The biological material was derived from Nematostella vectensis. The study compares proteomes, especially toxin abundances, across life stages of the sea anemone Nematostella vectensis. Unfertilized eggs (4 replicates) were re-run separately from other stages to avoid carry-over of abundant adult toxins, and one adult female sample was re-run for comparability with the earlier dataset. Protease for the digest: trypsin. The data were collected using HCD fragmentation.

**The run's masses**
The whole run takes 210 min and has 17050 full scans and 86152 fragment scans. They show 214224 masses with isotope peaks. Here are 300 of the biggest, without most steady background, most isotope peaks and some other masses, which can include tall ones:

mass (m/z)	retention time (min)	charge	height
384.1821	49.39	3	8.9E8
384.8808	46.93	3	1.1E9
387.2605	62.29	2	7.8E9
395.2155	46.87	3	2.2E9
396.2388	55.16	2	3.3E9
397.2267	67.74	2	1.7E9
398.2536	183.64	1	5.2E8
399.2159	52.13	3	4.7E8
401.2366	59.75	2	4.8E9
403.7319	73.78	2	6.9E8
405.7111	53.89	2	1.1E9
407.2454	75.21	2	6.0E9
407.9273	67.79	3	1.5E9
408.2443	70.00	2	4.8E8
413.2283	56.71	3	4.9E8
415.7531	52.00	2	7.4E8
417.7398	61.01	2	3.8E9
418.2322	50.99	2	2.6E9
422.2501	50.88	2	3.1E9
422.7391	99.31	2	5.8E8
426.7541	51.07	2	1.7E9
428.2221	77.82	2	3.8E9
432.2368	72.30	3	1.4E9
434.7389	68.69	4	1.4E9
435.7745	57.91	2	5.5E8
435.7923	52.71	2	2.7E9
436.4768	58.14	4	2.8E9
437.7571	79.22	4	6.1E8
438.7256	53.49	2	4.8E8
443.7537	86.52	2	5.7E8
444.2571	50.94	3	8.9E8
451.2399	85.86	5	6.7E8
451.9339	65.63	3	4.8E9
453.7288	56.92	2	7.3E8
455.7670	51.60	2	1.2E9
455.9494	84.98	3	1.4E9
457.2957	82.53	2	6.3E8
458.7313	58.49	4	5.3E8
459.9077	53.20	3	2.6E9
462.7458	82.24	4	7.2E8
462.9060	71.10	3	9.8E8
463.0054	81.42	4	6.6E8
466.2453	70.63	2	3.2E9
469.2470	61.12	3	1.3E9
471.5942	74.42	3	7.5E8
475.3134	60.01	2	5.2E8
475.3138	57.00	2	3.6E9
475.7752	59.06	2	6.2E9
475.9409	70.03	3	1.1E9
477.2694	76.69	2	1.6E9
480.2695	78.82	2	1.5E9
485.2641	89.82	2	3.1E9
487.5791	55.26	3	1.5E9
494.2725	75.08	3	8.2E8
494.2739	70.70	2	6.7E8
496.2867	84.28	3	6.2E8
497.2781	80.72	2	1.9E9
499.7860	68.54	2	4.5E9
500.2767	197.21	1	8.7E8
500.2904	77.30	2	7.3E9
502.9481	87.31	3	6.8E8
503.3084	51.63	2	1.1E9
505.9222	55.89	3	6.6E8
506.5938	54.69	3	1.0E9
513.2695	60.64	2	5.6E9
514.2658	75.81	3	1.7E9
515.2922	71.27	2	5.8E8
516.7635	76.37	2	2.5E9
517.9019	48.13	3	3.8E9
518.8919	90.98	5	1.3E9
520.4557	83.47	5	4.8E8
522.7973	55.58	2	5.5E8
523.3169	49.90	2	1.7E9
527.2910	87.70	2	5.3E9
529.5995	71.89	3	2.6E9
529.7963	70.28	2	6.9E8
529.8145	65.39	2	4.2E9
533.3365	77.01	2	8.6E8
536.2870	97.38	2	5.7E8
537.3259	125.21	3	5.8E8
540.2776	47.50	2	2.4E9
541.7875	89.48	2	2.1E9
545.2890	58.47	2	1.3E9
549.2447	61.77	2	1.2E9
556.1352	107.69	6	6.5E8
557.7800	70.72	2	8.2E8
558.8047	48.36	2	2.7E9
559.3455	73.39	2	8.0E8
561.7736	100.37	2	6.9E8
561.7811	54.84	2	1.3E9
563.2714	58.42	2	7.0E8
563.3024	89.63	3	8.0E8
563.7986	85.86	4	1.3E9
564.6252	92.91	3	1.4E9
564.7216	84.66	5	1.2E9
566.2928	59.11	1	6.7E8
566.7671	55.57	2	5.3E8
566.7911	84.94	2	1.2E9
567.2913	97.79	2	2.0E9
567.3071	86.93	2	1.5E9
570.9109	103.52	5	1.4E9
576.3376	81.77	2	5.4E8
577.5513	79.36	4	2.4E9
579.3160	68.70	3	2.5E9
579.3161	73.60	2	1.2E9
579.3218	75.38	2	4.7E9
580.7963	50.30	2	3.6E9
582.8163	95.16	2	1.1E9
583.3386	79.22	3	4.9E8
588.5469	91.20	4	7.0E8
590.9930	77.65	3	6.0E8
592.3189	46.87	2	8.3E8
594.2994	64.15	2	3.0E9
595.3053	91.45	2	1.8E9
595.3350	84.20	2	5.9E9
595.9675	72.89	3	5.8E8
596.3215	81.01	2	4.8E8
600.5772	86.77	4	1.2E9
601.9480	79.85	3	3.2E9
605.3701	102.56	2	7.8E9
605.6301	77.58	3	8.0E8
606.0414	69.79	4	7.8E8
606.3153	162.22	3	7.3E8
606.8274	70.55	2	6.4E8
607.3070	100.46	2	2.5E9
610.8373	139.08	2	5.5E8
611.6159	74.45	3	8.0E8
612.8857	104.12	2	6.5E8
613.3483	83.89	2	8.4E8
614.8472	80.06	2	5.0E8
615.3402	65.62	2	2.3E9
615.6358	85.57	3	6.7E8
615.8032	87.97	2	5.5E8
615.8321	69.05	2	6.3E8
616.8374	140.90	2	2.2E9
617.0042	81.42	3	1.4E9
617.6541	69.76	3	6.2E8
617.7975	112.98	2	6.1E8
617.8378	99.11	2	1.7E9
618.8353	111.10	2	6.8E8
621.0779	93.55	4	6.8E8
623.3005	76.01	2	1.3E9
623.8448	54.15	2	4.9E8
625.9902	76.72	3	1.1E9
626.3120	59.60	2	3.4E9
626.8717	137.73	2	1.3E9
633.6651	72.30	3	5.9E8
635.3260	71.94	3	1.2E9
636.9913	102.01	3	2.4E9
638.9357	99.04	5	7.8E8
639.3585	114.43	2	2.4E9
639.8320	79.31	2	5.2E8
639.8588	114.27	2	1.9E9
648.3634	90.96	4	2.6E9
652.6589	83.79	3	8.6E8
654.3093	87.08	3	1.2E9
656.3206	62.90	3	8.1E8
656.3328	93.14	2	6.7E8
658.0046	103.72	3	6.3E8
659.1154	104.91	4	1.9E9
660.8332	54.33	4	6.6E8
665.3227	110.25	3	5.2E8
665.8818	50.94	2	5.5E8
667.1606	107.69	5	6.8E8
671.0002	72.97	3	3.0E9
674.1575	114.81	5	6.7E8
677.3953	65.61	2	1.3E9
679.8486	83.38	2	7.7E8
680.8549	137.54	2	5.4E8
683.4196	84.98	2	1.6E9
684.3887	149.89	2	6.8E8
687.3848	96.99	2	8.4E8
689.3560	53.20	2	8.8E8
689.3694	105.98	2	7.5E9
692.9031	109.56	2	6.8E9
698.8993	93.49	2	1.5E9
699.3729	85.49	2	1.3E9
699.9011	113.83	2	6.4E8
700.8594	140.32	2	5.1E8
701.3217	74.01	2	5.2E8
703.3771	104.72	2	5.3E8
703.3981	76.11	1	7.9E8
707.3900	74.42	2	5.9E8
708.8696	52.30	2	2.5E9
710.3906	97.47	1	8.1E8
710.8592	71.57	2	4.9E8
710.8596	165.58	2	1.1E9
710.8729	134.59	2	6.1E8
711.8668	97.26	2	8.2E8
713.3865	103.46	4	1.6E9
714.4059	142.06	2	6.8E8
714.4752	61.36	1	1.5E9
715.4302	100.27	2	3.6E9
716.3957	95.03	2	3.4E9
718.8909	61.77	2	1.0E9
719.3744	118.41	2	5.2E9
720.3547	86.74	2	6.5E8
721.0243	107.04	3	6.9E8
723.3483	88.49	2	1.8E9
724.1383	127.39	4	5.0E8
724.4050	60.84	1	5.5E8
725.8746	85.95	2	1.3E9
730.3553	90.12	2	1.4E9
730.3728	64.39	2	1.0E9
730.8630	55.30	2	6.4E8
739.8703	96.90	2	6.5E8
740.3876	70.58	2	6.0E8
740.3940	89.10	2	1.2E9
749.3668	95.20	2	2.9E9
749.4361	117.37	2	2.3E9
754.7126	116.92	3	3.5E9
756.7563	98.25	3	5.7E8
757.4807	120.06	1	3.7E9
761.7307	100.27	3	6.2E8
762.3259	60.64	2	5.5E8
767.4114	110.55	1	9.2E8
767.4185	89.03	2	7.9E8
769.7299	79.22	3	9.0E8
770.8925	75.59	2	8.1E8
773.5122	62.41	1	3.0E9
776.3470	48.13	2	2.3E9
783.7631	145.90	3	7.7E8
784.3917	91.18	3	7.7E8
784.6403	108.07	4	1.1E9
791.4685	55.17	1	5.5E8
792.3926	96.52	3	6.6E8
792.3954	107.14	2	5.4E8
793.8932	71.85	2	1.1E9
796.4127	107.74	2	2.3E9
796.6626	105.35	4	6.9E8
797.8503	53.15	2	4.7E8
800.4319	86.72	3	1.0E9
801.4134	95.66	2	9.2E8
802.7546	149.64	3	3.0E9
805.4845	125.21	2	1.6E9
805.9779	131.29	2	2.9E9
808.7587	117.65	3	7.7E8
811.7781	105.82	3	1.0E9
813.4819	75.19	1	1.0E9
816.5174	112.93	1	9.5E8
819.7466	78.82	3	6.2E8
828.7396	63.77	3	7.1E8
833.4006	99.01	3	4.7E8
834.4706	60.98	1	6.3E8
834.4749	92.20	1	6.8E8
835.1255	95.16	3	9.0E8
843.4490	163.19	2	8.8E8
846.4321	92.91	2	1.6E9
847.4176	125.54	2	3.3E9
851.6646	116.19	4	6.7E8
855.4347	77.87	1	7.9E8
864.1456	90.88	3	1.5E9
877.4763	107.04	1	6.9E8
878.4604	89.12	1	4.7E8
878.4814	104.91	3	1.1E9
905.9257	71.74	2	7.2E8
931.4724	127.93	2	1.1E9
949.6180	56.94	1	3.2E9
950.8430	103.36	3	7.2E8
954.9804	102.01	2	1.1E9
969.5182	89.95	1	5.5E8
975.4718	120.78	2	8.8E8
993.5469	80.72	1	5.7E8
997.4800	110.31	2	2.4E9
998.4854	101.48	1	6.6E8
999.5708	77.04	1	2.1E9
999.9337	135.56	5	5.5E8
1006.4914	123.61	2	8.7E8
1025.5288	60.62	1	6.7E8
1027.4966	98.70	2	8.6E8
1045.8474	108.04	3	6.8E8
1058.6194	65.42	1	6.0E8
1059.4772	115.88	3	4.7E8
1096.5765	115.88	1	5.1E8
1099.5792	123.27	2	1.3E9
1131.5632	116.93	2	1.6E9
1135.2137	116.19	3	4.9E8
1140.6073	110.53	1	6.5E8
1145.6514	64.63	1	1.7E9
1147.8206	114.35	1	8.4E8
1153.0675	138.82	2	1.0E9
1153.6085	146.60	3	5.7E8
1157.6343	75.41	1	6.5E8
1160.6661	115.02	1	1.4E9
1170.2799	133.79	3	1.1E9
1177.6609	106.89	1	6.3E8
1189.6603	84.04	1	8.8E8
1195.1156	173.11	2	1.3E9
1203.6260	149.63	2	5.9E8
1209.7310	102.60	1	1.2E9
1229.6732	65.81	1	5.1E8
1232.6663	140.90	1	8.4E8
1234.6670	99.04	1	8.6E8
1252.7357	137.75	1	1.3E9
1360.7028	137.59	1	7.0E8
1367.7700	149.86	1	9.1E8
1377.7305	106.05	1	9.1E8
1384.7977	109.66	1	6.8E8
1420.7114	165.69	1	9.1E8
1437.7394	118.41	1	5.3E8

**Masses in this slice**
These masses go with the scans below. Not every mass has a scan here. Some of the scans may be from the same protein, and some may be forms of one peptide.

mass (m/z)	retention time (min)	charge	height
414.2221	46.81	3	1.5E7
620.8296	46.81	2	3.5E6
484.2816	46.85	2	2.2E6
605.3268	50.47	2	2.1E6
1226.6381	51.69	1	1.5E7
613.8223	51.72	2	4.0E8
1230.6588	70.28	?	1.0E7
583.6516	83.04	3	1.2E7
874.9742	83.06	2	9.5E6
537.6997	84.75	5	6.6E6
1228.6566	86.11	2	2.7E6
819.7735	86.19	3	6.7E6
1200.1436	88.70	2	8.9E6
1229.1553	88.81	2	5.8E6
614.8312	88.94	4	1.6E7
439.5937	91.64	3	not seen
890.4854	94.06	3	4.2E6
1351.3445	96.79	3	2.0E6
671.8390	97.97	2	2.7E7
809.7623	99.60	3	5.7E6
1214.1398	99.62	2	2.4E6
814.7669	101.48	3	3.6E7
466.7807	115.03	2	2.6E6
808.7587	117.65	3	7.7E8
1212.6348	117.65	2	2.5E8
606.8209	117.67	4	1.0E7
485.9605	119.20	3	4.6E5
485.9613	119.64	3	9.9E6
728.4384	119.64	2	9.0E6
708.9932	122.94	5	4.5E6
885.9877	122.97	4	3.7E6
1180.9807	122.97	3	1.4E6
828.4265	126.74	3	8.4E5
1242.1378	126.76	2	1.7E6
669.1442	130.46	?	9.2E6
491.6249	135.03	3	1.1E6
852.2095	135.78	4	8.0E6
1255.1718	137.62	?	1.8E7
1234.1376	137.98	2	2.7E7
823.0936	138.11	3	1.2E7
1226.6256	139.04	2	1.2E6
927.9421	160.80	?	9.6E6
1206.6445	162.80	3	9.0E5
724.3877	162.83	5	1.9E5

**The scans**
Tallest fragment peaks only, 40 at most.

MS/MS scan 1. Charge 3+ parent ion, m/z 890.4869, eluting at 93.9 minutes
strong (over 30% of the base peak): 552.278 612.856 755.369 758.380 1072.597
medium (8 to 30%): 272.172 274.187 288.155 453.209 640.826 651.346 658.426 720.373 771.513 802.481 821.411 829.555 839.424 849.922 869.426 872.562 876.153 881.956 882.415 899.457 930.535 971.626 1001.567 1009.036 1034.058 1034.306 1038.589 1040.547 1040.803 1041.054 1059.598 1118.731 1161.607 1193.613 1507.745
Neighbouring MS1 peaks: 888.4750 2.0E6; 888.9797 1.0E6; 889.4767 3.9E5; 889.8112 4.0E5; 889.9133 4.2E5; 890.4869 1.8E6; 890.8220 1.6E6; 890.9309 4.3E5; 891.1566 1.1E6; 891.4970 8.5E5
Interpretation: SEVHVVSTPTKDAAEFVTIQLK(+43.01)VK [35%]
Annotation:
ion	m/z
a3	288.155
b4	453.209
b5	552.278
b12++	640.826
b6	651.346
y5	658.426
b7-H2O	720.373
y6	771.513
b8-H2O	821.411
b8	839.424
b16++	849.922
y7	872.562
b17++	899.457
y8	971.626
y19++	1059.598

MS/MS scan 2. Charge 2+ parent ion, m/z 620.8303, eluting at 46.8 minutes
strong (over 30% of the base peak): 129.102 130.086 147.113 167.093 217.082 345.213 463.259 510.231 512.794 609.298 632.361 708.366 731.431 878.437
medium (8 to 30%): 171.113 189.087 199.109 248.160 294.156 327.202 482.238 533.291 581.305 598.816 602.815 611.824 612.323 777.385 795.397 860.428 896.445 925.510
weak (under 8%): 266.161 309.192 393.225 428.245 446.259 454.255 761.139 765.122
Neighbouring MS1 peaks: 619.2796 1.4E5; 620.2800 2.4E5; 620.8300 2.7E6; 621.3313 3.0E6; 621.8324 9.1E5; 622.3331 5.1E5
Interpretation: SEVH(+57.02)VVSTPTK [90%]
Annotation:
ion	m/z
y1-H2O	129.102
y1-NH3	130.086
y1	147.113
int TP-CO	171.113
a2	189.087
int TP	199.109
b2	217.082
y2	248.160
int VH(+57.02)-CO	266.161
int VH(+57.02)	294.156
y3-H2O	327.202
y3	345.213
int VH(+57.02)V	393.225
y4-H2O	428.245
y4	446.259
y8-H2O++	454.255
y8++	463.259
a4	482.238
b4	510.231
y9++	512.794
y5	533.291
a5	581.305
b5	609.298
prec-H2O++	611.824
prec-H2O++ 13C	612.323
y6	632.361
b6	708.366
y7	731.431
b7-H2O	777.385
b7	795.397
b8-H2O	878.437
b8	896.445
y8	925.510

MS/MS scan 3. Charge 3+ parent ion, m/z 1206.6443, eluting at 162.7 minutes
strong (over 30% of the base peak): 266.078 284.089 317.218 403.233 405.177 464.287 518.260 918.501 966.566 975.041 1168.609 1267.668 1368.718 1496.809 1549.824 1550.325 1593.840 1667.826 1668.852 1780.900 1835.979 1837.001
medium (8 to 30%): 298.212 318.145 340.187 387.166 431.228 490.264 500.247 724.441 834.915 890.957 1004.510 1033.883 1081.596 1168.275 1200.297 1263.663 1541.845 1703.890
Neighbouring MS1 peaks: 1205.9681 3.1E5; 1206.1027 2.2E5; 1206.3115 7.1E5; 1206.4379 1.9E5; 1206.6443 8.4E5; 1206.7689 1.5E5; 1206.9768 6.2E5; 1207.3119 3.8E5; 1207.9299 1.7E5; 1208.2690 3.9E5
Interpretation: LPGYSPETFFKLTADLPELKTWDLEFLFGIK at M+2 [90%]
Annotation:
ion	m/z
y3	317.218
int PGY	318.145
int LPE	340.187
a4	403.233
int PGYS	405.177
b4	431.228
y4	464.287
a5	490.264
b5-H2O	500.247
b5	518.260
y6	724.441
b16++	890.957
y15++	918.501
y8	966.566
y16++	975.041
y9	1081.596
y30+++	1168.275
y30+++ 13C	1168.609
prec-NH3+++	1200.297
y10	1267.668
y11	1368.718
y12	1496.809
y26++	1549.824
y26++ 13C	1550.325
b15	1667.826
b16	1780.900
y15	1835.979

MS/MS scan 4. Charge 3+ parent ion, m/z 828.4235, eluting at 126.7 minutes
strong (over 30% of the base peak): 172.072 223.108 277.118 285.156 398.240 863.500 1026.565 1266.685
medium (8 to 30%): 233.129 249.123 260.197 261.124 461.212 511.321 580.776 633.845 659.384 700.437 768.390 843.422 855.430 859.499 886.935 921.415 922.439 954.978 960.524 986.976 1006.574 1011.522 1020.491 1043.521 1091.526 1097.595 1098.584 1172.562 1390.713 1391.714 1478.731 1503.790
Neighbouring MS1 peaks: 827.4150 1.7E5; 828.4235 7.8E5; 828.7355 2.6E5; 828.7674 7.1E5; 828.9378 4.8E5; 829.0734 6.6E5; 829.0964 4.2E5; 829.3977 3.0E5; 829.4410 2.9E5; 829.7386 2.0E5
Interpretation: (+43.01)-QLIIEASPM(+15.99)RLPGYSPETFFK [90%]
Annotation:
ion	m/z
b1	172.072
b2	285.156
b3	398.240
b4	511.321
y6	768.390
y14++	843.422
y7	855.430
y15++	886.935
y17-CH4SO++	954.978
y17++	986.976
y18-CH4SO++	1011.522
y18++	1043.521
y10	1172.562

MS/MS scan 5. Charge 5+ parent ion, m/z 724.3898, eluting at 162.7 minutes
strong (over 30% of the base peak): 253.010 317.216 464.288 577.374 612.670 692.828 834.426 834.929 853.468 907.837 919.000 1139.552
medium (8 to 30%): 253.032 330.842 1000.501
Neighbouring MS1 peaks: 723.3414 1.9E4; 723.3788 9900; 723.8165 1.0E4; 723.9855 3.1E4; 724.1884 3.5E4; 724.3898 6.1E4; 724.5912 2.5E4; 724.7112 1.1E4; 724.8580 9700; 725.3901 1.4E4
Interpretation: LPGYSPETFFKLTADLPELKTWDLEFLFGIK at M+2 [60%]
Annotation:
ion	m/z
y3	317.216
y4	464.288
y5	577.374
y15+++	612.670
b15++	834.426
b15++ 13C	834.929
y7	853.468
b10	1139.552

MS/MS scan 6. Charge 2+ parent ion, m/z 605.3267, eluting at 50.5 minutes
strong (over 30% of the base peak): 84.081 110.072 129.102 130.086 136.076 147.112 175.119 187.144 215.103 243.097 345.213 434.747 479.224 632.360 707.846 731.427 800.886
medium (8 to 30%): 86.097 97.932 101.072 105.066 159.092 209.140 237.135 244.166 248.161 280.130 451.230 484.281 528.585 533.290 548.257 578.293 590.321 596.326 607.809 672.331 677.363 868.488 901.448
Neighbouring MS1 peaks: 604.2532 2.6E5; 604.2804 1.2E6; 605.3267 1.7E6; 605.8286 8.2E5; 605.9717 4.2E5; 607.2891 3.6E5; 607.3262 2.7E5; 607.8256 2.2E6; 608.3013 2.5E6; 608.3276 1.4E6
Compared with scan 2, the neutral mass is about 31.01 Da lighter. Recurring here: that scan's y1, y2, y3, y5, y6 and y7. Shifted by that mass: scan 2's b4 to 479.224, b5 to 578.293, b6 to 677.363.
Interpretation: (+26.02)-SEVHVVSTPTK [80%]
Annotation:
ion	m/z
immonium K-NH3	84.081
immonium H	110.072
y1-H2O	129.102
y1-NH3	130.086
y1	147.112
int VH-CO	209.140
a2	215.103
int VH	237.135
b2	243.097
y2	248.161
y3	345.213
y8++	434.747
a4	451.230
b4	479.224
y9++	484.281
y5	533.290
b5	578.293
prec-H2O++	596.326
y6	632.360
b6	677.363
y7	731.427
y8	868.488

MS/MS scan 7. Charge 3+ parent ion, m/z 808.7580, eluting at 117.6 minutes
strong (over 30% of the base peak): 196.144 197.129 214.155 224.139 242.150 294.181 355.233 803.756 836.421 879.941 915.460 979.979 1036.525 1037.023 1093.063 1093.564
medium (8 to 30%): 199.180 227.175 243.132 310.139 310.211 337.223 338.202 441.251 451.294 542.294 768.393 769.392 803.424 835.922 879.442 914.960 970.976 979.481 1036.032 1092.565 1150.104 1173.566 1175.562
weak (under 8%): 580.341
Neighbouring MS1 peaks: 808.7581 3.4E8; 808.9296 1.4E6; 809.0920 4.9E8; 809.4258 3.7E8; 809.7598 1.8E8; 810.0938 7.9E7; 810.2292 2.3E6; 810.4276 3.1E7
Interpretation: QLIIEASPMRLPGYSPETFFK [90%]
Annotation:
ion	m/z
a2	214.155
b2-H2O	224.139
b2	242.150
y2	294.181
b3-H2O	337.223
b3	355.233
y3	441.251
b4-NH3	451.294
y4	542.294
y6	768.393

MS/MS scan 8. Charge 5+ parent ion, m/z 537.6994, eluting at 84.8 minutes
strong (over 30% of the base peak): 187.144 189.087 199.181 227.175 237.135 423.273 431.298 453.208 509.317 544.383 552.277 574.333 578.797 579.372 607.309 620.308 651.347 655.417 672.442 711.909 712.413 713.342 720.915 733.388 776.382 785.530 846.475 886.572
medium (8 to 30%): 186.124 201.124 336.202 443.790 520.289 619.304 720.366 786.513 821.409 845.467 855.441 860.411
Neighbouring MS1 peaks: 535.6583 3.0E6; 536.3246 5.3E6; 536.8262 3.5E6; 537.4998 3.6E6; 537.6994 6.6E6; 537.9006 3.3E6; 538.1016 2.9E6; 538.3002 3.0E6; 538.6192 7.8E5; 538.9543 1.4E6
Interpretation: SEVHVVSTPTKDAAEFVTIQLK(+58.01)VK [35%]
Annotation:
ion	m/z
a2	189.087
b4	453.208
y23^5	520.289
b5	552.277
b6	651.347
b7-H2O	720.366
b15++	776.382
y6	786.513
b8-H2O	821.409

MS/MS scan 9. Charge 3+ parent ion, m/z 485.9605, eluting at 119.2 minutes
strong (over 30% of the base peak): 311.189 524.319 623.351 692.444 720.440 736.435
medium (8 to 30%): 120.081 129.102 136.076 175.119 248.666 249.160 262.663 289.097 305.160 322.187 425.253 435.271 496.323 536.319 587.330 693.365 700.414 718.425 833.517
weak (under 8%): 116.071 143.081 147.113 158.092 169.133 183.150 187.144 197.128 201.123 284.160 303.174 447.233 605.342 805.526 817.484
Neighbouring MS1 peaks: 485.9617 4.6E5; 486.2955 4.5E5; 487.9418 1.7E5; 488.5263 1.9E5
Interpretation: (+26.02)-LREVPVLSTLFR [80%]
Annotation:
ion	m/z
immonium F	120.081
y1-NH3	158.092
int VP-CO	169.133
y1	175.119
int VP	197.128
int LS	201.123
b4++	262.663
y5-H2O++	303.174
y2-NH3	305.160
b5++	311.189
y2	322.187
b3	425.253
y3	435.271
a4	496.323
b4	524.319
y4	536.319
y5-H2O	605.342
y5	623.351
a6	692.444
y6-H2O	718.425
b6	720.440
y6	736.435
a7	805.526
b7	833.517

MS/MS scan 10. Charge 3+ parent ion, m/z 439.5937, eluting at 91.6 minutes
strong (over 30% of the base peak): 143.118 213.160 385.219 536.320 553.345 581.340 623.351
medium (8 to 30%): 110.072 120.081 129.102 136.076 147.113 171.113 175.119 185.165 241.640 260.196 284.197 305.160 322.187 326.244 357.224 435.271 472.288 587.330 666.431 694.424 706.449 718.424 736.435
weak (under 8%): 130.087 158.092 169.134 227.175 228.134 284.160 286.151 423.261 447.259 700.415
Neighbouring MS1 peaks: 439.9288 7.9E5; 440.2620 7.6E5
Interpretation: REVPVLSTLFR [99%]
Annotation:
ion	m/z
immonium F	120.081
y1-NH3	158.092
y1	175.119
int VL-CO	185.165
int VL	213.160
b4++	241.640
b2	286.151
y2-NH3	305.160
y2	322.187
a3	357.224
b3	385.219
y3	435.271
y4	536.320
a5	553.345
b5	581.340
y5	623.351
a6	666.431
b6	694.424
y6-H2O	718.424
y6	736.435

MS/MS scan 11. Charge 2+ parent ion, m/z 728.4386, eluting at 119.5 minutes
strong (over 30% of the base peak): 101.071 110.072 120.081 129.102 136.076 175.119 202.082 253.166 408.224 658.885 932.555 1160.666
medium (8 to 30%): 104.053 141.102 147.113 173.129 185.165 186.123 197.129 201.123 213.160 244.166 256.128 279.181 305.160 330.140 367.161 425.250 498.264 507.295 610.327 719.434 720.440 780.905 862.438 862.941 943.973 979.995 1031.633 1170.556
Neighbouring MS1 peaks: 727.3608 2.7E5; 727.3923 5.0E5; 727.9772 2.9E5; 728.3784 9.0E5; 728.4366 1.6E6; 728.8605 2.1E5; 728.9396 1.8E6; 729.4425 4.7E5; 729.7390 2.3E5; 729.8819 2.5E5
Compared with scan 10, the neutral mass is about 139.10 Da heavier. Recurring here: that scan's y1. Shifted by that mass: scan 10's b2 to 425.250 (b3 here), b5 to 720.440 (b6 here).
Interpretation: (+26.02)-LREVPVLSTLFR [85%]
Annotation:
ion	m/z
immonium F	120.081
int LS-CO	173.129
y1	175.119
int VL-CO	185.165
int VP	197.129
int LS	201.123
int VL	213.160
b2-NH3	279.181
y2-NH3	305.160
b3-NH3	408.224
b3	425.250
b4-NH3	507.295
y11++	658.885
prec-H2O++	719.434
b6	720.440
y8	932.555
y9	1031.633
y10	1160.666

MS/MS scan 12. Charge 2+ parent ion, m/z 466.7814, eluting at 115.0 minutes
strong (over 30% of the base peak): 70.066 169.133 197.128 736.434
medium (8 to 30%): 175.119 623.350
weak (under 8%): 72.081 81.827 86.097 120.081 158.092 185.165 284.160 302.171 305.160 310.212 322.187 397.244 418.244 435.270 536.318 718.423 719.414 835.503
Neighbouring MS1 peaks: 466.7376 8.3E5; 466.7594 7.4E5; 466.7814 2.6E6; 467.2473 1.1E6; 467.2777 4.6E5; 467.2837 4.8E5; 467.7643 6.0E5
Compared with scan 10, the neutral mass is about 384.21 Da lighter. Recurring here: scan 10's y1, y2, y3, y4, y5 and y6. Moved by the same mass: that scan's b5 to 197.128 (b2 here), b6 to 310.212 (b3 here).
Interpretation: PVLSTLFR [99%]
Annotation:
ion	m/z
immonium P	70.066
immonium V	72.081
immonium L/I	86.097
immonium F	120.081
y1-NH3	158.092
a2	169.133
y1	175.119
b2	197.128
int LST-H2O	284.160
int LST	302.171
y2-NH3	305.160
b3	310.212
y2	322.187
b4	397.244
y3-NH3	418.244
y3	435.270
y4	536.318
y5	623.350
y6-H2O	718.423
y6-NH3	719.414
y6	736.434
y7	835.503

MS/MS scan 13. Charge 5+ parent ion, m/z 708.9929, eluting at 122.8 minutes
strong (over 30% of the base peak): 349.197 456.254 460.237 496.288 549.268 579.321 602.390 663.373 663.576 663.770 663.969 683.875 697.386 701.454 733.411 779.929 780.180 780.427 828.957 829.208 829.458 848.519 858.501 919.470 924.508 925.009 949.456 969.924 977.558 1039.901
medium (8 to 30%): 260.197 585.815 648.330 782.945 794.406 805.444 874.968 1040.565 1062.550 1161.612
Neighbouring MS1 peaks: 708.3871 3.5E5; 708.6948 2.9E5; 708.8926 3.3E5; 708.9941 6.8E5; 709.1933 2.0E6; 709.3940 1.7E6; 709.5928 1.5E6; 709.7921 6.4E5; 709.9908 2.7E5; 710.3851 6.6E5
Interpretation: EVPVLSTLFRSEVHVVSTPTKDAAEFVTIQLK [60%]
Annotation:
ion	m/z
y2	260.197
y5	602.390
y30^5	663.373
y30^5 13C	663.576
y6	701.454
y7	848.519
y16++	874.968
y17++	924.508
y17++ 13C	925.009
y8	977.558

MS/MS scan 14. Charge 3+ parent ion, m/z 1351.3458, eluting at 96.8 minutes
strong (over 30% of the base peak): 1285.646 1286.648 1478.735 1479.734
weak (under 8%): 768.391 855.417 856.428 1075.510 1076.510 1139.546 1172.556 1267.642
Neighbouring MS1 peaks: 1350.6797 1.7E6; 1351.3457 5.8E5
Interpretation: DFPIN(+0.98)ITFNYQTRQLIIEASPM(+15.99)RLPGYSPETFFK at M+1 [20%]; DFPINITFN(+0.98)YQTRQLIIEASPM(+15.99)RLPGYSPETFFK at M+1 [20%]; DFPINITFNYQTRQ(+0.98)LIIEASPM(+15.99)RLPGYSPETFFK at M+1 [5%]; DFPINITFNYQ(+0.98)TRQLIIEASPM(+15.99)RLPGYSPETFFK at M+1 [5%]
Annotation, taking the likeliest candidate:
ion	m/z
y6	768.391
y7	855.417
y7 13C	856.428
y9	1075.510
y9 13C	1076.510
y10	1172.556
y11-H2O	1267.642
y11	1285.646
y11 13C	1286.648

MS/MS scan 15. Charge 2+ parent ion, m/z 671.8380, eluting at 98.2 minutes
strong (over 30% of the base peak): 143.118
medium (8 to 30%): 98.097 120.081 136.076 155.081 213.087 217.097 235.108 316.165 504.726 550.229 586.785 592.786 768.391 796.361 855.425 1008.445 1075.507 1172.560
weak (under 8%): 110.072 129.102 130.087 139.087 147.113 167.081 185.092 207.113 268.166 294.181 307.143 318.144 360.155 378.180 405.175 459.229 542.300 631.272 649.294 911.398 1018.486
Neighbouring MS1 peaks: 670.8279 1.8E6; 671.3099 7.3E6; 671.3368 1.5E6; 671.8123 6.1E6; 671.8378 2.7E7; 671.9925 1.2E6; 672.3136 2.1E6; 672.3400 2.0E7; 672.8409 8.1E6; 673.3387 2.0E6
Against scan 7, the neutral mass is about 1081.59 Da lighter. Shared peaks include that scan's y2, y4 and y6.
Interpretation: (+57.02)-LPGYSPETFFK [85%]
Annotation:
ion	m/z
immonium F	120.081
y1-H2O	129.102
y1-NH3	130.087
immonium Y	136.076
a1	143.118
y1	147.113
int PG	155.081
int SP-H2O	167.081
int SP	185.092
b2	268.166
y2	294.181
int PGY	318.144
int PGYS	405.175
y4	542.300
y10++	586.785
int PGYSPE	631.272
y6	768.391
y7	855.425
y8	1018.486
y9	1075.507
y10	1172.560

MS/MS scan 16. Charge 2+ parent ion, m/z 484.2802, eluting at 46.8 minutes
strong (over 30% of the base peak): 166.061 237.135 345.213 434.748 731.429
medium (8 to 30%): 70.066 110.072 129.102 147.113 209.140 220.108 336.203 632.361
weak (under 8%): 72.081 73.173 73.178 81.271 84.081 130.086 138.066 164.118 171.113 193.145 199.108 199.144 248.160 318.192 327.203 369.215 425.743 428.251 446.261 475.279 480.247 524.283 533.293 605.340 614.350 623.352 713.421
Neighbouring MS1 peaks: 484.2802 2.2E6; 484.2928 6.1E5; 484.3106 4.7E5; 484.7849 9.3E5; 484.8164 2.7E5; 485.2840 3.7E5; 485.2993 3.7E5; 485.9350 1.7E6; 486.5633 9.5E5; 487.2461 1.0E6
Compared with scan 2, the neutral mass is about 273.10 Da lighter. Recurring here: that scan's y1, y2, y3, y4, y5, y6 and y7. Shifted by that mass: that scan's b4 to 237.135 (b2 here), b5 to 336.203 (b3 here), b8 to 623.352 (b6 here).
Interpretation: VHVVSTPTK [99%]
Annotation:
ion	m/z
immonium P	70.066
immonium V	72.081
immonium K-NH3	84.081
immonium H	110.072
y1-H2O	129.102
y1-NH3	130.086
y1	147.113
int TP-CO	171.113
int TP	199.108
int VV	199.144
a2	209.140
b2	237.135
y2	248.160
b3-H2O	318.192
y3-H2O	327.203
b3	336.203
y3	345.213
y8-H2O++	425.743
y4-H2O	428.251
y8++	434.748
y4	446.261
prec-H2O++	475.279
y5	533.293
b6-H2O	605.340
y6-H2O	614.350
b6	623.352
y6	632.361
y7-H2O	713.421
y7	731.429

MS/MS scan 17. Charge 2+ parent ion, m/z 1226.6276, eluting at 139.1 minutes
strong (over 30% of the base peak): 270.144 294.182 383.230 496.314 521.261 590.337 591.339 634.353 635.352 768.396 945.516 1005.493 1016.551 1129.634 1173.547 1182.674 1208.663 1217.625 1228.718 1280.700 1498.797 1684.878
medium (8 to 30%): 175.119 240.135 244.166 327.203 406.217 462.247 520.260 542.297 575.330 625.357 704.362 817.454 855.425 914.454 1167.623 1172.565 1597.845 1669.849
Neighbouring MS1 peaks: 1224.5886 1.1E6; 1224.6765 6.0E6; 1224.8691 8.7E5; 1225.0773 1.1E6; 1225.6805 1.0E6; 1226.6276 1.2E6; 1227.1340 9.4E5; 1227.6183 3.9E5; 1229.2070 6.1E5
Relative to scan 7, the neutral mass is about 27.99 Da heavier. Shared peaks include scan 7's y2, y4 and y6. Shifted by that mass: scan 7's b2 to 270.144, b3 to 383.230.
Interpretation: (+27.99)-QLIIEASPMRLPGYSPETFFK [90%]
Annotation:
ion	m/z
b2	270.144
y2	294.182
b3	383.230
b4	496.314
y4	542.297
b5	625.357
y6	768.396
y7	855.425
y16++	914.454
b10	1167.623
y10	1172.565
prec-H2O++	1217.625
b11	1280.700
b14	1597.845
y14	1669.849
b15	1684.878

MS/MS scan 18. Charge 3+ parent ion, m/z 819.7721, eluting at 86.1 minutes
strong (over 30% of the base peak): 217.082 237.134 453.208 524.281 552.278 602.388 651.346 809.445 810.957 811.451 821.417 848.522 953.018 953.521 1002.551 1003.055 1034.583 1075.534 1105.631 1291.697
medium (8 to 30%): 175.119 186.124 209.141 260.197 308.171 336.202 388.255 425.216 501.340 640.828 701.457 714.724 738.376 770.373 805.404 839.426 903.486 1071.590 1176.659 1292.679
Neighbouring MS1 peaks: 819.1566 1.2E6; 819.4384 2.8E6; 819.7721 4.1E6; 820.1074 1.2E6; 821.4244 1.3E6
Interpretation: unknown

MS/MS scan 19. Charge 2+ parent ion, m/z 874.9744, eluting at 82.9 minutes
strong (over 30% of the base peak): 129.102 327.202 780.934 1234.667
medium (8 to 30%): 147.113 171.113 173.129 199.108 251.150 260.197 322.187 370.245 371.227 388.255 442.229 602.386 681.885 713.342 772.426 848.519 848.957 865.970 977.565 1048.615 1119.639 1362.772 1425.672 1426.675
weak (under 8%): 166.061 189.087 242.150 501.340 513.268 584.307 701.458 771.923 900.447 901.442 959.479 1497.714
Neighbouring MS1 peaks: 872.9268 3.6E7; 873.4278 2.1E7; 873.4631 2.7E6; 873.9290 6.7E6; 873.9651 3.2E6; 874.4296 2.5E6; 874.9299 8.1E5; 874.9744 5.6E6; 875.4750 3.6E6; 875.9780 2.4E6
Interpretation: STPTKDAAEFVTIQLK [99%]
Annotation:
ion	m/z
y1-H2O	129.102
y1	147.113
int TP-CO	171.113
b2	189.087
int TP	199.108
int IQ	242.150
y2	260.197
int PTK	327.202
y3-H2O	370.245
y3-NH3	371.227
y3	388.255
int PTKD	442.229
y4	501.340
int PTKDA	513.268
int PTKDAA	584.307
y5	602.386
y12++	681.885
y6	701.458
y14-H2O++	771.923
y14-NH3++	772.426
y14++	780.934
y7	848.519
prec-H2O++	865.970
y8	977.565
y9	1048.615
y10	1119.639
y11	1234.667
y12	1362.772

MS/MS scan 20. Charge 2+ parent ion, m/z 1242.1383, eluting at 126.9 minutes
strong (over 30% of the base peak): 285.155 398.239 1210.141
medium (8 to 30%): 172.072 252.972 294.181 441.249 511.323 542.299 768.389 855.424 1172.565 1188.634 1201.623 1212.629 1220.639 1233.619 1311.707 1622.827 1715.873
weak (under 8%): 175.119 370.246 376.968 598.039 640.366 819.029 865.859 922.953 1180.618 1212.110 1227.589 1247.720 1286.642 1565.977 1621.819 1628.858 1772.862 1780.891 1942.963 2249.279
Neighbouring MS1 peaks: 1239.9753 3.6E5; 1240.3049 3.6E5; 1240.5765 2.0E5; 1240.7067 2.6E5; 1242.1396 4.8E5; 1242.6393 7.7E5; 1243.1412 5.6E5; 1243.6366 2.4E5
The same neutral mass as scan 4, at another charge and at about the same time. Shared peaks include that scan's b1, b2, b3, b4, y6, y7 and y10.
Interpretation: (+43.01)-QLIIEASPM(+15.99)RLPGYSPETFFK [90%]
Annotation:
ion	m/z
b1	172.072
b2	285.155
y2	294.181
a3	370.246
b3	398.239
y3	441.249
b4	511.323
y4	542.299
b5	640.366
y6	768.389
y7	855.424
y10	1172.565
b10-H2O	1180.618
prec-CH4SO++	1210.141
prec-NH3++	1233.619
b11	1311.707
b14	1628.858
b15	1715.873
y15	1772.862

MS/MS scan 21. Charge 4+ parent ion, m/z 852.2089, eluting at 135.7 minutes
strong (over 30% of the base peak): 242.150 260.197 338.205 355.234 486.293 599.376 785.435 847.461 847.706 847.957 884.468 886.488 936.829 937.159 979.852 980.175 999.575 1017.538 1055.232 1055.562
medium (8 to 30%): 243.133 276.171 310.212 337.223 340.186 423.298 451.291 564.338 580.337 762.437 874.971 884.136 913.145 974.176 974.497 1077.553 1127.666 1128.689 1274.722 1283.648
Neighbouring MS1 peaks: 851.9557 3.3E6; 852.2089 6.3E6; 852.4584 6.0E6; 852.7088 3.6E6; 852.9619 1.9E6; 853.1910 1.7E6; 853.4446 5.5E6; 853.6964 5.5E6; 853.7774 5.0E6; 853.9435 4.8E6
Interpretation: QLIIEASPMRLPGYSPETFFKLTADLPELK at M+1 [99%]
Annotation:
ion	m/z
b2	242.150
int IE	243.133
y2	260.197
int FK	276.171
b3-H2O	337.223
b3-NH3	338.205
int LPE	340.186
b3	355.234
b4-NH3	451.291
y4	486.293
y10++	564.338
b5-NH3	580.337
y5	599.376
y7	785.435
prec-H2O++++	847.461
prec-NH3++++	847.706
prec-NH3++++ 13C	847.957
y15++	874.971
y23+++	884.136
y23+++ 13C	884.468
y8	886.488
y24+++	913.145
y25+++	936.829
y25+++ 13C	937.159
y26+++	979.852
y9	999.575
y27+++	1017.538
y28+++	1055.232
y28+++ 13C	1055.562
y10	1127.666
y11	1274.722

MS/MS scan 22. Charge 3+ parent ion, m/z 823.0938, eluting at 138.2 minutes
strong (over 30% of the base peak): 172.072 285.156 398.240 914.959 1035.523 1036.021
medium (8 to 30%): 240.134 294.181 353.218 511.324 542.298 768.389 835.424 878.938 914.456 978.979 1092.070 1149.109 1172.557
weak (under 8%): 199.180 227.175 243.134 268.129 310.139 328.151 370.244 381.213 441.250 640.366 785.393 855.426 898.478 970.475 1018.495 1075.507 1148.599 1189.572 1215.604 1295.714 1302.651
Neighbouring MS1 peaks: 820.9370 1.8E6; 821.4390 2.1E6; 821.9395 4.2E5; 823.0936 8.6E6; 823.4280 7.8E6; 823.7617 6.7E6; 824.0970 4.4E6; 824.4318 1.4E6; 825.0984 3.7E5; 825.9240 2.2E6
Compared with scan 4, this peptide measures about 15.99 Da lighter. Recurring here: scan 4's b1, b2, b3, b4, y6, y7 and y10. Shifted by that mass, divided by the ion's charge: that scan's y14++ to 835.424, y15++ to 878.938, y17++ to 978.979, y18++ to 1035.523.
Interpretation: (+43.01)-QLIIEASPMRLPGYSPETFFK [90%]
Annotation:
ion	m/z
b1	172.072
int LI-CO	199.180
int LI	227.175
int IE	243.134
b2-NH3	268.129
b2	285.156
y2	294.181
int PET-H2O	310.139
int PET	328.151
a3	370.244
b3-NH3	381.213
b3	398.240
y3	441.250
b4	511.324
y4	542.298
b5	640.366
y6	768.389
y14++	835.424
y7	855.426
y15++	878.938
y16++	914.456
y16++ 13C	914.959
y17-NH3++	970.475
y17++	978.979
y8	1018.495
y18++	1035.523
y18++ 13C	1036.021
y9	1075.507
y19++	1092.070
y20++	1148.599
y20++ 13C	1149.109
y10	1172.557
b11	1295.714

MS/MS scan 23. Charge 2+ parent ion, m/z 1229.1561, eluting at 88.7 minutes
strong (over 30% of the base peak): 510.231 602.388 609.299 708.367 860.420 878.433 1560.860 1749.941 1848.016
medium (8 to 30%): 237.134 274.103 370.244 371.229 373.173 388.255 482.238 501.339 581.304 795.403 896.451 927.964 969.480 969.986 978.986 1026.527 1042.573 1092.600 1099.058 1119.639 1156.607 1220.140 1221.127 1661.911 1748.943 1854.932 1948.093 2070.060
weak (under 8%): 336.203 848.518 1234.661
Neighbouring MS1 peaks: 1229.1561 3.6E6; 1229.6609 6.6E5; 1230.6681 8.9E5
Interpretation: no peptide assigned

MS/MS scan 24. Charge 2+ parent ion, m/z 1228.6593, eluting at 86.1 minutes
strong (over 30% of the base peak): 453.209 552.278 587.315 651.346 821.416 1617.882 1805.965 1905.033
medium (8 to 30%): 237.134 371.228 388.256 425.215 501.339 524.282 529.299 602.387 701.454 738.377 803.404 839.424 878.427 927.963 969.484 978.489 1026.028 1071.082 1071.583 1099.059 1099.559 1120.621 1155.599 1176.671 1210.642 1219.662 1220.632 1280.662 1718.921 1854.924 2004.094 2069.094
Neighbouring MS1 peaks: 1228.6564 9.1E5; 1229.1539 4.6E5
Relative to scan 19, the neutral mass is about 707.37 Da heavier. Shared peaks include scan 19's y3, y4, y5 and y6.
Interpretation: SEVHVVSTPTKDAAE(+57.02)FVTIQLK [70%]
Annotation:
ion	m/z
int VH	237.134
y3-NH3	371.228
y3	388.256
a4	425.215
b4	453.209
y4	501.339
a5	524.282
b5	552.278
y5	602.387
b6	651.346
y6	701.454
b7	738.377
b8-H2O	821.416
b8	839.424
b16++	878.427
b17++	927.963
b18-H2O++	969.484
b18++	978.489
b19-H2O++	1026.028
y19++	1071.082
y19++ 13C	1071.583
b20++	1099.059
b20++ 13C	1099.559
y20++	1120.621
b21++	1155.599
y10	1176.671
y14	1617.882
y15	1718.921
y16	1805.965
b17	1854.924
y17	1905.033
y18	2004.094

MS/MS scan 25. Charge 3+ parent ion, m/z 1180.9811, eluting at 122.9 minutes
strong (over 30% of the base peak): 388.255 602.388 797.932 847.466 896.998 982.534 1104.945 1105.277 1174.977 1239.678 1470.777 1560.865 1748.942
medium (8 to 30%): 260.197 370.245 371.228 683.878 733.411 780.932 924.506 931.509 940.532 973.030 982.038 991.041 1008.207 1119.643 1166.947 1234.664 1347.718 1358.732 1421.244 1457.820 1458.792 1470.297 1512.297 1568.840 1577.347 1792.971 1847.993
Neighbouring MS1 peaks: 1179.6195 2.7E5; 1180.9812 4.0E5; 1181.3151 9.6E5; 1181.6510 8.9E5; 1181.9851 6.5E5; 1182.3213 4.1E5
Against scan 19, this peptide measures about 1791.99 Da heavier. The peaks in common include scan 19's y2, y3, y5, y10, y11 and y14++.
Interpretation: EVPVLSTLFRSEVHVVSTPTKDAAEFVTIQLK [90%]
Annotation:
ion	m/z
y2	260.197
y3-H2O	370.245
y3-NH3	371.228
y3	388.255
y5	602.388
y14++	780.932
b14++	797.932
b15++	847.466
b16++	896.998
y17++	924.506
b17-H2O++	931.509
b17++	940.532
b18-H2O++	982.038
b18-NH3++	982.534
b18++	991.041
y30+++	1104.945
y30+++ 13C	1105.277
y10	1119.643
prec-H2O+++	1174.977
y11	1234.664
b12	1358.732
b13	1457.820
y26++	1458.792
b27++	1470.297
b28-NH3++	1512.297
y14	1560.865
b29-NH3++	1568.840
b29++	1577.347
y16	1748.942
b16	1792.971
y17	1847.993

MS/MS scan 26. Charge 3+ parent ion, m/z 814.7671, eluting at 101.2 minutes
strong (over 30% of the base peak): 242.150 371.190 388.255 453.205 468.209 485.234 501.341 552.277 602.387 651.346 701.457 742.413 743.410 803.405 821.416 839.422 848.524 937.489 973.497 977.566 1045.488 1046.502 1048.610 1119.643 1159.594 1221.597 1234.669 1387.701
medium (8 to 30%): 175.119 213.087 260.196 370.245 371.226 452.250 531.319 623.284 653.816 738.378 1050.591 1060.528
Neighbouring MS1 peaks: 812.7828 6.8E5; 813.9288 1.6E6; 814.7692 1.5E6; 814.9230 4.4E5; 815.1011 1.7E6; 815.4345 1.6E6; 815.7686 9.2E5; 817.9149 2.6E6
Interpretation: no confident match

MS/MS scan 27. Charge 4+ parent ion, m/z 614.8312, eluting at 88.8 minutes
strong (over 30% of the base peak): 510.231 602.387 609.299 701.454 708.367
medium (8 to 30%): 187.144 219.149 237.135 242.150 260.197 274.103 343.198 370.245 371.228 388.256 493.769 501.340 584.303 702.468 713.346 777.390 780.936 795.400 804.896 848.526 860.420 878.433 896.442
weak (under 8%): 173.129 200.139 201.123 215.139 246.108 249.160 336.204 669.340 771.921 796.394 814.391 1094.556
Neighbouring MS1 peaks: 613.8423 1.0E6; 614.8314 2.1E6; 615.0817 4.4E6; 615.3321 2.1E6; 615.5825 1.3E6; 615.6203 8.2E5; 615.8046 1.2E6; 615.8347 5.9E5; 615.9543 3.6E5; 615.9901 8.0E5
Relative to scan 19, the neutral mass is about 707.36 Da heavier. Shared peaks include scan 19's y2, y3, y4, y5, y6, y7 and y14++. Moved by the same mass: that scan's b2 to 896.442 (b8 here).
Interpretation: (+57.02)-SEVHVVSTPTKDAAEFVTIQLK [70%]
Annotation:
ion	m/z
int VT-CO	173.129
int TI-CO	187.144
int VT	201.123
int TI	215.139
int VH	237.135
int IQ	242.150
a2	246.108
y2	260.197
b2	274.103
int VHV	336.204
int TIQ	343.198
y3-H2O	370.245
y3-NH3	371.228
y3	388.256
y4	501.340
b4	510.231
int PTKDAA	584.303
y5	602.387
b5	609.299
b12++	669.340
y6	701.454
b6	708.367
b7-H2O	777.390
y14++	780.936
b7	795.400
b15++	804.896
y7	848.526
b16++	878.433
b8	896.442
b10	1094.556

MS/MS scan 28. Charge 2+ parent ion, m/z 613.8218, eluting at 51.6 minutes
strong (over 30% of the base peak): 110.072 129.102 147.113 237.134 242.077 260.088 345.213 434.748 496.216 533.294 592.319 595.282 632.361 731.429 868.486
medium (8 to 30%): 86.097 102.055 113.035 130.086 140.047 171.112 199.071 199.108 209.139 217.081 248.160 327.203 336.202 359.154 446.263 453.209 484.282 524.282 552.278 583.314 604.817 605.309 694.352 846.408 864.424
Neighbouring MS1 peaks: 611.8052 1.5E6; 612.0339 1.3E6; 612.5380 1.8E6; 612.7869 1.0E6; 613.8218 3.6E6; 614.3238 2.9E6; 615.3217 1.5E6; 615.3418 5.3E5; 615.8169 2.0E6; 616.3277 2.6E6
Compared with scan 2, the neutral mass is about 14.02 Da lighter. Recurring here: that scan's y1, y2, y3, y4, y5, y6 and y7. Shifted by that mass: that scan's b4 to 496.216, b5 to 595.282, b6 to 694.352.
Interpretation: (+43.01)-SEVHVVSTPTK [90%]
Annotation:
ion	m/z
immonium E	102.055
immonium H	110.072
y1-H2O	129.102
y1-NH3	130.086
y1	147.113
int TP-CO	171.112
int TP	199.108
int VH-CO	209.139
int VH	237.134
b2-H2O	242.077
y2	248.160
b2	260.088
y3-H2O	327.203
int VHV	336.202
y3	345.213
b3	359.154
y8++	434.748
y4	446.263
y9++	484.282
b4	496.216
y5	533.294
b5	595.282
prec-H2O++	604.817
prec-NH3++	605.309
y6	632.361
b6	694.352
y7	731.429
b8-H2O	864.424
y8	868.486

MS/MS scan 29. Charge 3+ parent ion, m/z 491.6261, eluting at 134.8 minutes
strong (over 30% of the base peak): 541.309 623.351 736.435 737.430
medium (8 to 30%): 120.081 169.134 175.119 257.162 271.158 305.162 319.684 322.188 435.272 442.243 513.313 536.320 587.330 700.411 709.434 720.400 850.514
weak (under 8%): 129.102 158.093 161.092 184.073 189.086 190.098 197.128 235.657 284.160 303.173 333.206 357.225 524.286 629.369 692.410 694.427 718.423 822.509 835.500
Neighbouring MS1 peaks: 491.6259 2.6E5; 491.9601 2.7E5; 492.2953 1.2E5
Compared with scan 11, this peptide measures about 16.99 Da heavier. Shared peaks include scan 11's y1. Moved by the same mass: scan 11's b3 to 442.243, b6 to 737.430.
Interpretation: (+43.01)-LREVPVLSTLFR [90%]
Annotation:
ion	m/z
immonium F	120.081
a1	129.102
y1-NH3	158.093
int ST-CO	161.092
int VP-CO	169.134
y1	175.119
int ST	189.086
int VP	197.128
b4++	271.158
y5-H2O++	303.173
y2-NH3	305.162
b5++	319.684
y2	322.188
y3	435.272
b3	442.243
a4	513.313
b4-NH3	524.286
y4	536.320
b4	541.309
y5	623.351
a6	709.434
y6-H2O	718.423
b6-NH3	720.400
y6	736.435
b6	737.430
y7	835.500
b7	850.514

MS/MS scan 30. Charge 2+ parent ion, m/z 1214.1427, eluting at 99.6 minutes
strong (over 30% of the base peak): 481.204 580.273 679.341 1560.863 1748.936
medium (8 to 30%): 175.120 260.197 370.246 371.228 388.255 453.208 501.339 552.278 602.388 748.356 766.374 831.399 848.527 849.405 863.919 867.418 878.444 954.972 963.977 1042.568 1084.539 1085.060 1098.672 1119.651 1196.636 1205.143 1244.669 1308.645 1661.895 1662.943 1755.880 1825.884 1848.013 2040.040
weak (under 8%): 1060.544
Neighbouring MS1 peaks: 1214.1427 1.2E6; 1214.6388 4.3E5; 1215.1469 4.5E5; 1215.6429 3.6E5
Compared with scan 19, this peptide measures about 678.34 Da heavier. The peaks in common include that scan's y2, y3, y4, y5, y7 and y10. Shifted by that mass: that scan's b2 to 867.418 (b8 here).
Interpretation: (+27.99)-SEVHVVSTPTKDAAEFVTIQLK [85%]
Annotation:
ion	m/z
y2	260.197
y3-H2O	370.246
y3-NH3	371.228
y3	388.255
a4	453.208
b4	481.204
y4	501.339
a5	552.278
b5	580.273
y5	602.388
b6	679.341
b7-H2O	748.356
b7	766.374
y7	848.527
b8-H2O	849.405
b16++	863.919
b8	867.418
b18-H2O++	954.972
b18++	963.977
y19++	1042.568
b20++	1084.539
y10	1119.651
prec-H2O++	1205.143
b12	1308.645
y14	1560.863
y15	1661.895
y16	1748.936
b17	1825.884
y17	1848.013
b19	2040.040

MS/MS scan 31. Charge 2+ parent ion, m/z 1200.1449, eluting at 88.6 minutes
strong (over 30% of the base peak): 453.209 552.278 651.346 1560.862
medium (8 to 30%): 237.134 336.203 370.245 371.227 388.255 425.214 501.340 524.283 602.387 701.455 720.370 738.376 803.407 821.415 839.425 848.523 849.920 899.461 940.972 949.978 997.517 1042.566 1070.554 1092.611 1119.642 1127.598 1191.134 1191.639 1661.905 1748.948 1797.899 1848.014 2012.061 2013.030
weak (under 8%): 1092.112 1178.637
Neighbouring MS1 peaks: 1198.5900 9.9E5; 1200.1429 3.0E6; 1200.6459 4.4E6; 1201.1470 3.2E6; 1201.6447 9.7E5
Compared with scan 30, the neutral mass is about 28.00 Da lighter. Recurring here: scan 30's y5, y7, y10, y14, y15, y16, y17 and y19++. Shifted by that mass: scan 30's b4 to 453.209, b5 to 552.278, b6 to 651.346, b7 to 738.376, b8 to 839.425.
Interpretation: SEVHVVSTPTKDAAEFVTIQLK [99%]
Annotation:
ion	m/z
int VH	237.134
int VHV	336.203
y3-H2O	370.245
y3-NH3	371.227
y3	388.255
a4	425.214
b4	453.209
y4	501.340
a5	524.283
b5	552.278
y5	602.387
b6	651.346
y6	701.455
b7-H2O	720.370
b7	738.376
b8-H2O	821.415
b8	839.425
y7	848.523
b16++	849.920
b17++	899.461
b18-H2O++	940.972
b18++	949.978
b19-H2O++	997.517
y19++	1042.566
b20++	1070.554
y20++	1092.112
y20++ 13C	1092.611
y10	1119.642
prec-H2O++	1191.134
prec-NH3++	1191.639
y14	1560.862
y15	1661.905
y16	1748.948
b17	1797.899
y17	1848.014

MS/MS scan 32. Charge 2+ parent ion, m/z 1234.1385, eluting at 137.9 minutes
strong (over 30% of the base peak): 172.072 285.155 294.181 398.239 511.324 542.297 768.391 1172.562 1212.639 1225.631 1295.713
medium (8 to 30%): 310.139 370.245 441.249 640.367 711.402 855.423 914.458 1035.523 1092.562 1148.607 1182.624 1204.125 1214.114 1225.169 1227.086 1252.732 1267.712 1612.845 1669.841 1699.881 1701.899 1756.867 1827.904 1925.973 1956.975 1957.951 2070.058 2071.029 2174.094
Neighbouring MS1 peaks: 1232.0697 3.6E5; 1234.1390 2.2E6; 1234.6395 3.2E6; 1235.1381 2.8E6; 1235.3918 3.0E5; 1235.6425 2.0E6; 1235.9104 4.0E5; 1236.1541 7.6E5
The same neutral mass as scan 22, in a different charge state and at about the same time. Shared peaks include that scan's y3, y4, y6, y7, y10, y16++, y18++ and y20++.
Interpretation: (+43.01)-QLIIEASPMRLPGYSPETFFK [90%]
Annotation:
ion	m/z
b1	172.072
b2	285.155
y2	294.181
a3	370.245
b3	398.239
y3	441.249
b4	511.324
y4	542.297
b5	640.367
b6	711.402
y6	768.391
y7	855.423
y16++	914.458
y18++	1035.523
y20++	1148.607
y10	1172.562
b10	1182.624
prec-NH3++	1225.631
a11	1267.712
b11	1295.713
b14	1612.845
y14	1669.841
b15	1699.881
y15	1756.867
y16	1827.904
b17	1925.973
b19	2174.094

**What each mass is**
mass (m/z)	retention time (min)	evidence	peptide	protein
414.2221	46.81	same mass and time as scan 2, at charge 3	SEVH(+57.02)VVSTPTK	Vitellogenin (A7S177)
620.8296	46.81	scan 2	SEVH(+57.02)VVSTPTK	Vitellogenin (A7S177)
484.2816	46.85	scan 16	VHVVSTPTK	Vitellogenin (A7S177)
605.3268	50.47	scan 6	(+26.02)-SEVHVVSTPTK (uncertain)	Vitellogenin (A7S177), if the peptide is right
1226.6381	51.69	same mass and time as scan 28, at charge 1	(+43.01)-SEVHVVSTPTK	Vitellogenin (A7S177)
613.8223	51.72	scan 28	(+43.01)-SEVHVVSTPTK	Vitellogenin (A7S177)
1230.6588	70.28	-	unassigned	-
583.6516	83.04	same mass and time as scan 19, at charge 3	STPTKDAAEFVTIQLK	Vitellogenin (A7S177)
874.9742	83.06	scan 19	STPTKDAAEFVTIQLK	Vitellogenin (A7S177)
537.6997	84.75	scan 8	SEVHVVSTPTKDAAEFVTIQLK(+58.01)VK (only a guess)	Vitellogenin (A7S177), if the peptide is right
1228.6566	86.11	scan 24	SEVHVVSTPTKDAAE(+57.02)FVTIQLK (uncertain)	Vitellogenin (A7S177), if the peptide is right
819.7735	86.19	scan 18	unassigned	-
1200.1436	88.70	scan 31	SEVHVVSTPTKDAAEFVTIQLK	Vitellogenin (A7S177)
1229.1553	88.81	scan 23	unassigned	-
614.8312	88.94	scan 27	(+57.02)-SEVHVVSTPTKDAAEFVTIQLK (uncertain)	Vitellogenin (A7S177), if the peptide is right
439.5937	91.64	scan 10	REVPVLSTLFR	Vitellogenin (A7S177)
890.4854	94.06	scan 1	SEVHVVSTPTKDAAEFVTIQLK(+43.01)VK (only a guess)	Vitellogenin (A7S177), if the peptide is right
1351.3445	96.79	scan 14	DFPIN(+0.98)ITFNYQTRQLIIEASPM(+15.99)RLPGYSPETFFK at M+1 (only a guess)	Vitellogenin (A7S177), if the peptide is right
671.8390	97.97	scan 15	(+57.02)-LPGYSPETFFK	Vitellogenin (A7S177)
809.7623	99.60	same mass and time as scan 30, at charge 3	(+27.99)-SEVHVVSTPTKDAAEFVTIQLK	Vitellogenin (A7S177)
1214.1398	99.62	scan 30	(+27.99)-SEVHVVSTPTKDAAEFVTIQLK	Vitellogenin (A7S177)
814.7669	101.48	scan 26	unassigned	-
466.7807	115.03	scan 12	PVLSTLFR	Vitellogenin (A7S177)
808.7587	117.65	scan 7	QLIIEASPMRLPGYSPETFFK	Vitellogenin (A7S177)
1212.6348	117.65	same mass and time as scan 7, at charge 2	QLIIEASPMRLPGYSPETFFK	Vitellogenin (A7S177)
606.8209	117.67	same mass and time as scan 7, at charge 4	QLIIEASPMRLPGYSPETFFK	Vitellogenin (A7S177)
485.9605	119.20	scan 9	(+26.02)-LREVPVLSTLFR (uncertain)	Vitellogenin (A7S177), if the peptide is right
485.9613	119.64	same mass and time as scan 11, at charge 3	(+26.02)-LREVPVLSTLFR	Vitellogenin (A7S177)
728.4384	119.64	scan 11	(+26.02)-LREVPVLSTLFR	Vitellogenin (A7S177)
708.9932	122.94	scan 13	EVPVLSTLFRSEVHVVSTPTKDAAEFVTIQLK (uncertain)	Vitellogenin (A7S177), if the peptide is right
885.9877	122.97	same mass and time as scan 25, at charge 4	EVPVLSTLFRSEVHVVSTPTKDAAEFVTIQLK	Vitellogenin (A7S177)
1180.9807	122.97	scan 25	EVPVLSTLFRSEVHVVSTPTKDAAEFVTIQLK	Vitellogenin (A7S177)
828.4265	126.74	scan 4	(+43.01)-QLIIEASPM(+15.99)RLPGYSPETFFK	Vitellogenin (A7S177)
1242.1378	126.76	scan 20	(+43.01)-QLIIEASPM(+15.99)RLPGYSPETFFK	Vitellogenin (A7S177)
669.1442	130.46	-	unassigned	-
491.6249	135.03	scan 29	(+43.01)-LREVPVLSTLFR	Vitellogenin (A7S177)
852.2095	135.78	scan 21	QLIIEASPMRLPGYSPETFFKLTADLPELK at M+1	Vitellogenin (A7S177)
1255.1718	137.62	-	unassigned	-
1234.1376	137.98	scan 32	(+43.01)-QLIIEASPMRLPGYSPETFFK	Vitellogenin (A7S177)
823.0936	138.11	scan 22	(+43.01)-QLIIEASPMRLPGYSPETFFK	Vitellogenin (A7S177)
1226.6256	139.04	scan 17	(+27.99)-QLIIEASPMRLPGYSPETFFK	Vitellogenin (A7S177)
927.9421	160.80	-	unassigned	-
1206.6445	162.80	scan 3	LPGYSPETFFKLTADLPELKTWDLEFLFGIK at M+2	Vitellogenin (A7S177)
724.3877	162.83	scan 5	LPGYSPETFFKLTADLPELKTWDLEFLFGIK at M+2 (uncertain)	Vitellogenin (A7S177), if the peptide is right

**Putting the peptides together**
- Scans 2, 3, 4, 7, 10, 11, 12, 15, 16, 17, 19, 20, 21, 22, 25, 28, 29, 30, 31 and 32: 12 peptides of Vitellogenin (NEMVEDRAFT_v1g205229, A7S177). These scans cover residues 1092-1125 and 1163-1203 of its 1488 residues. Scans 1, 5, 6, 8, 9, 13, 14, 24 and 27 may belong here too.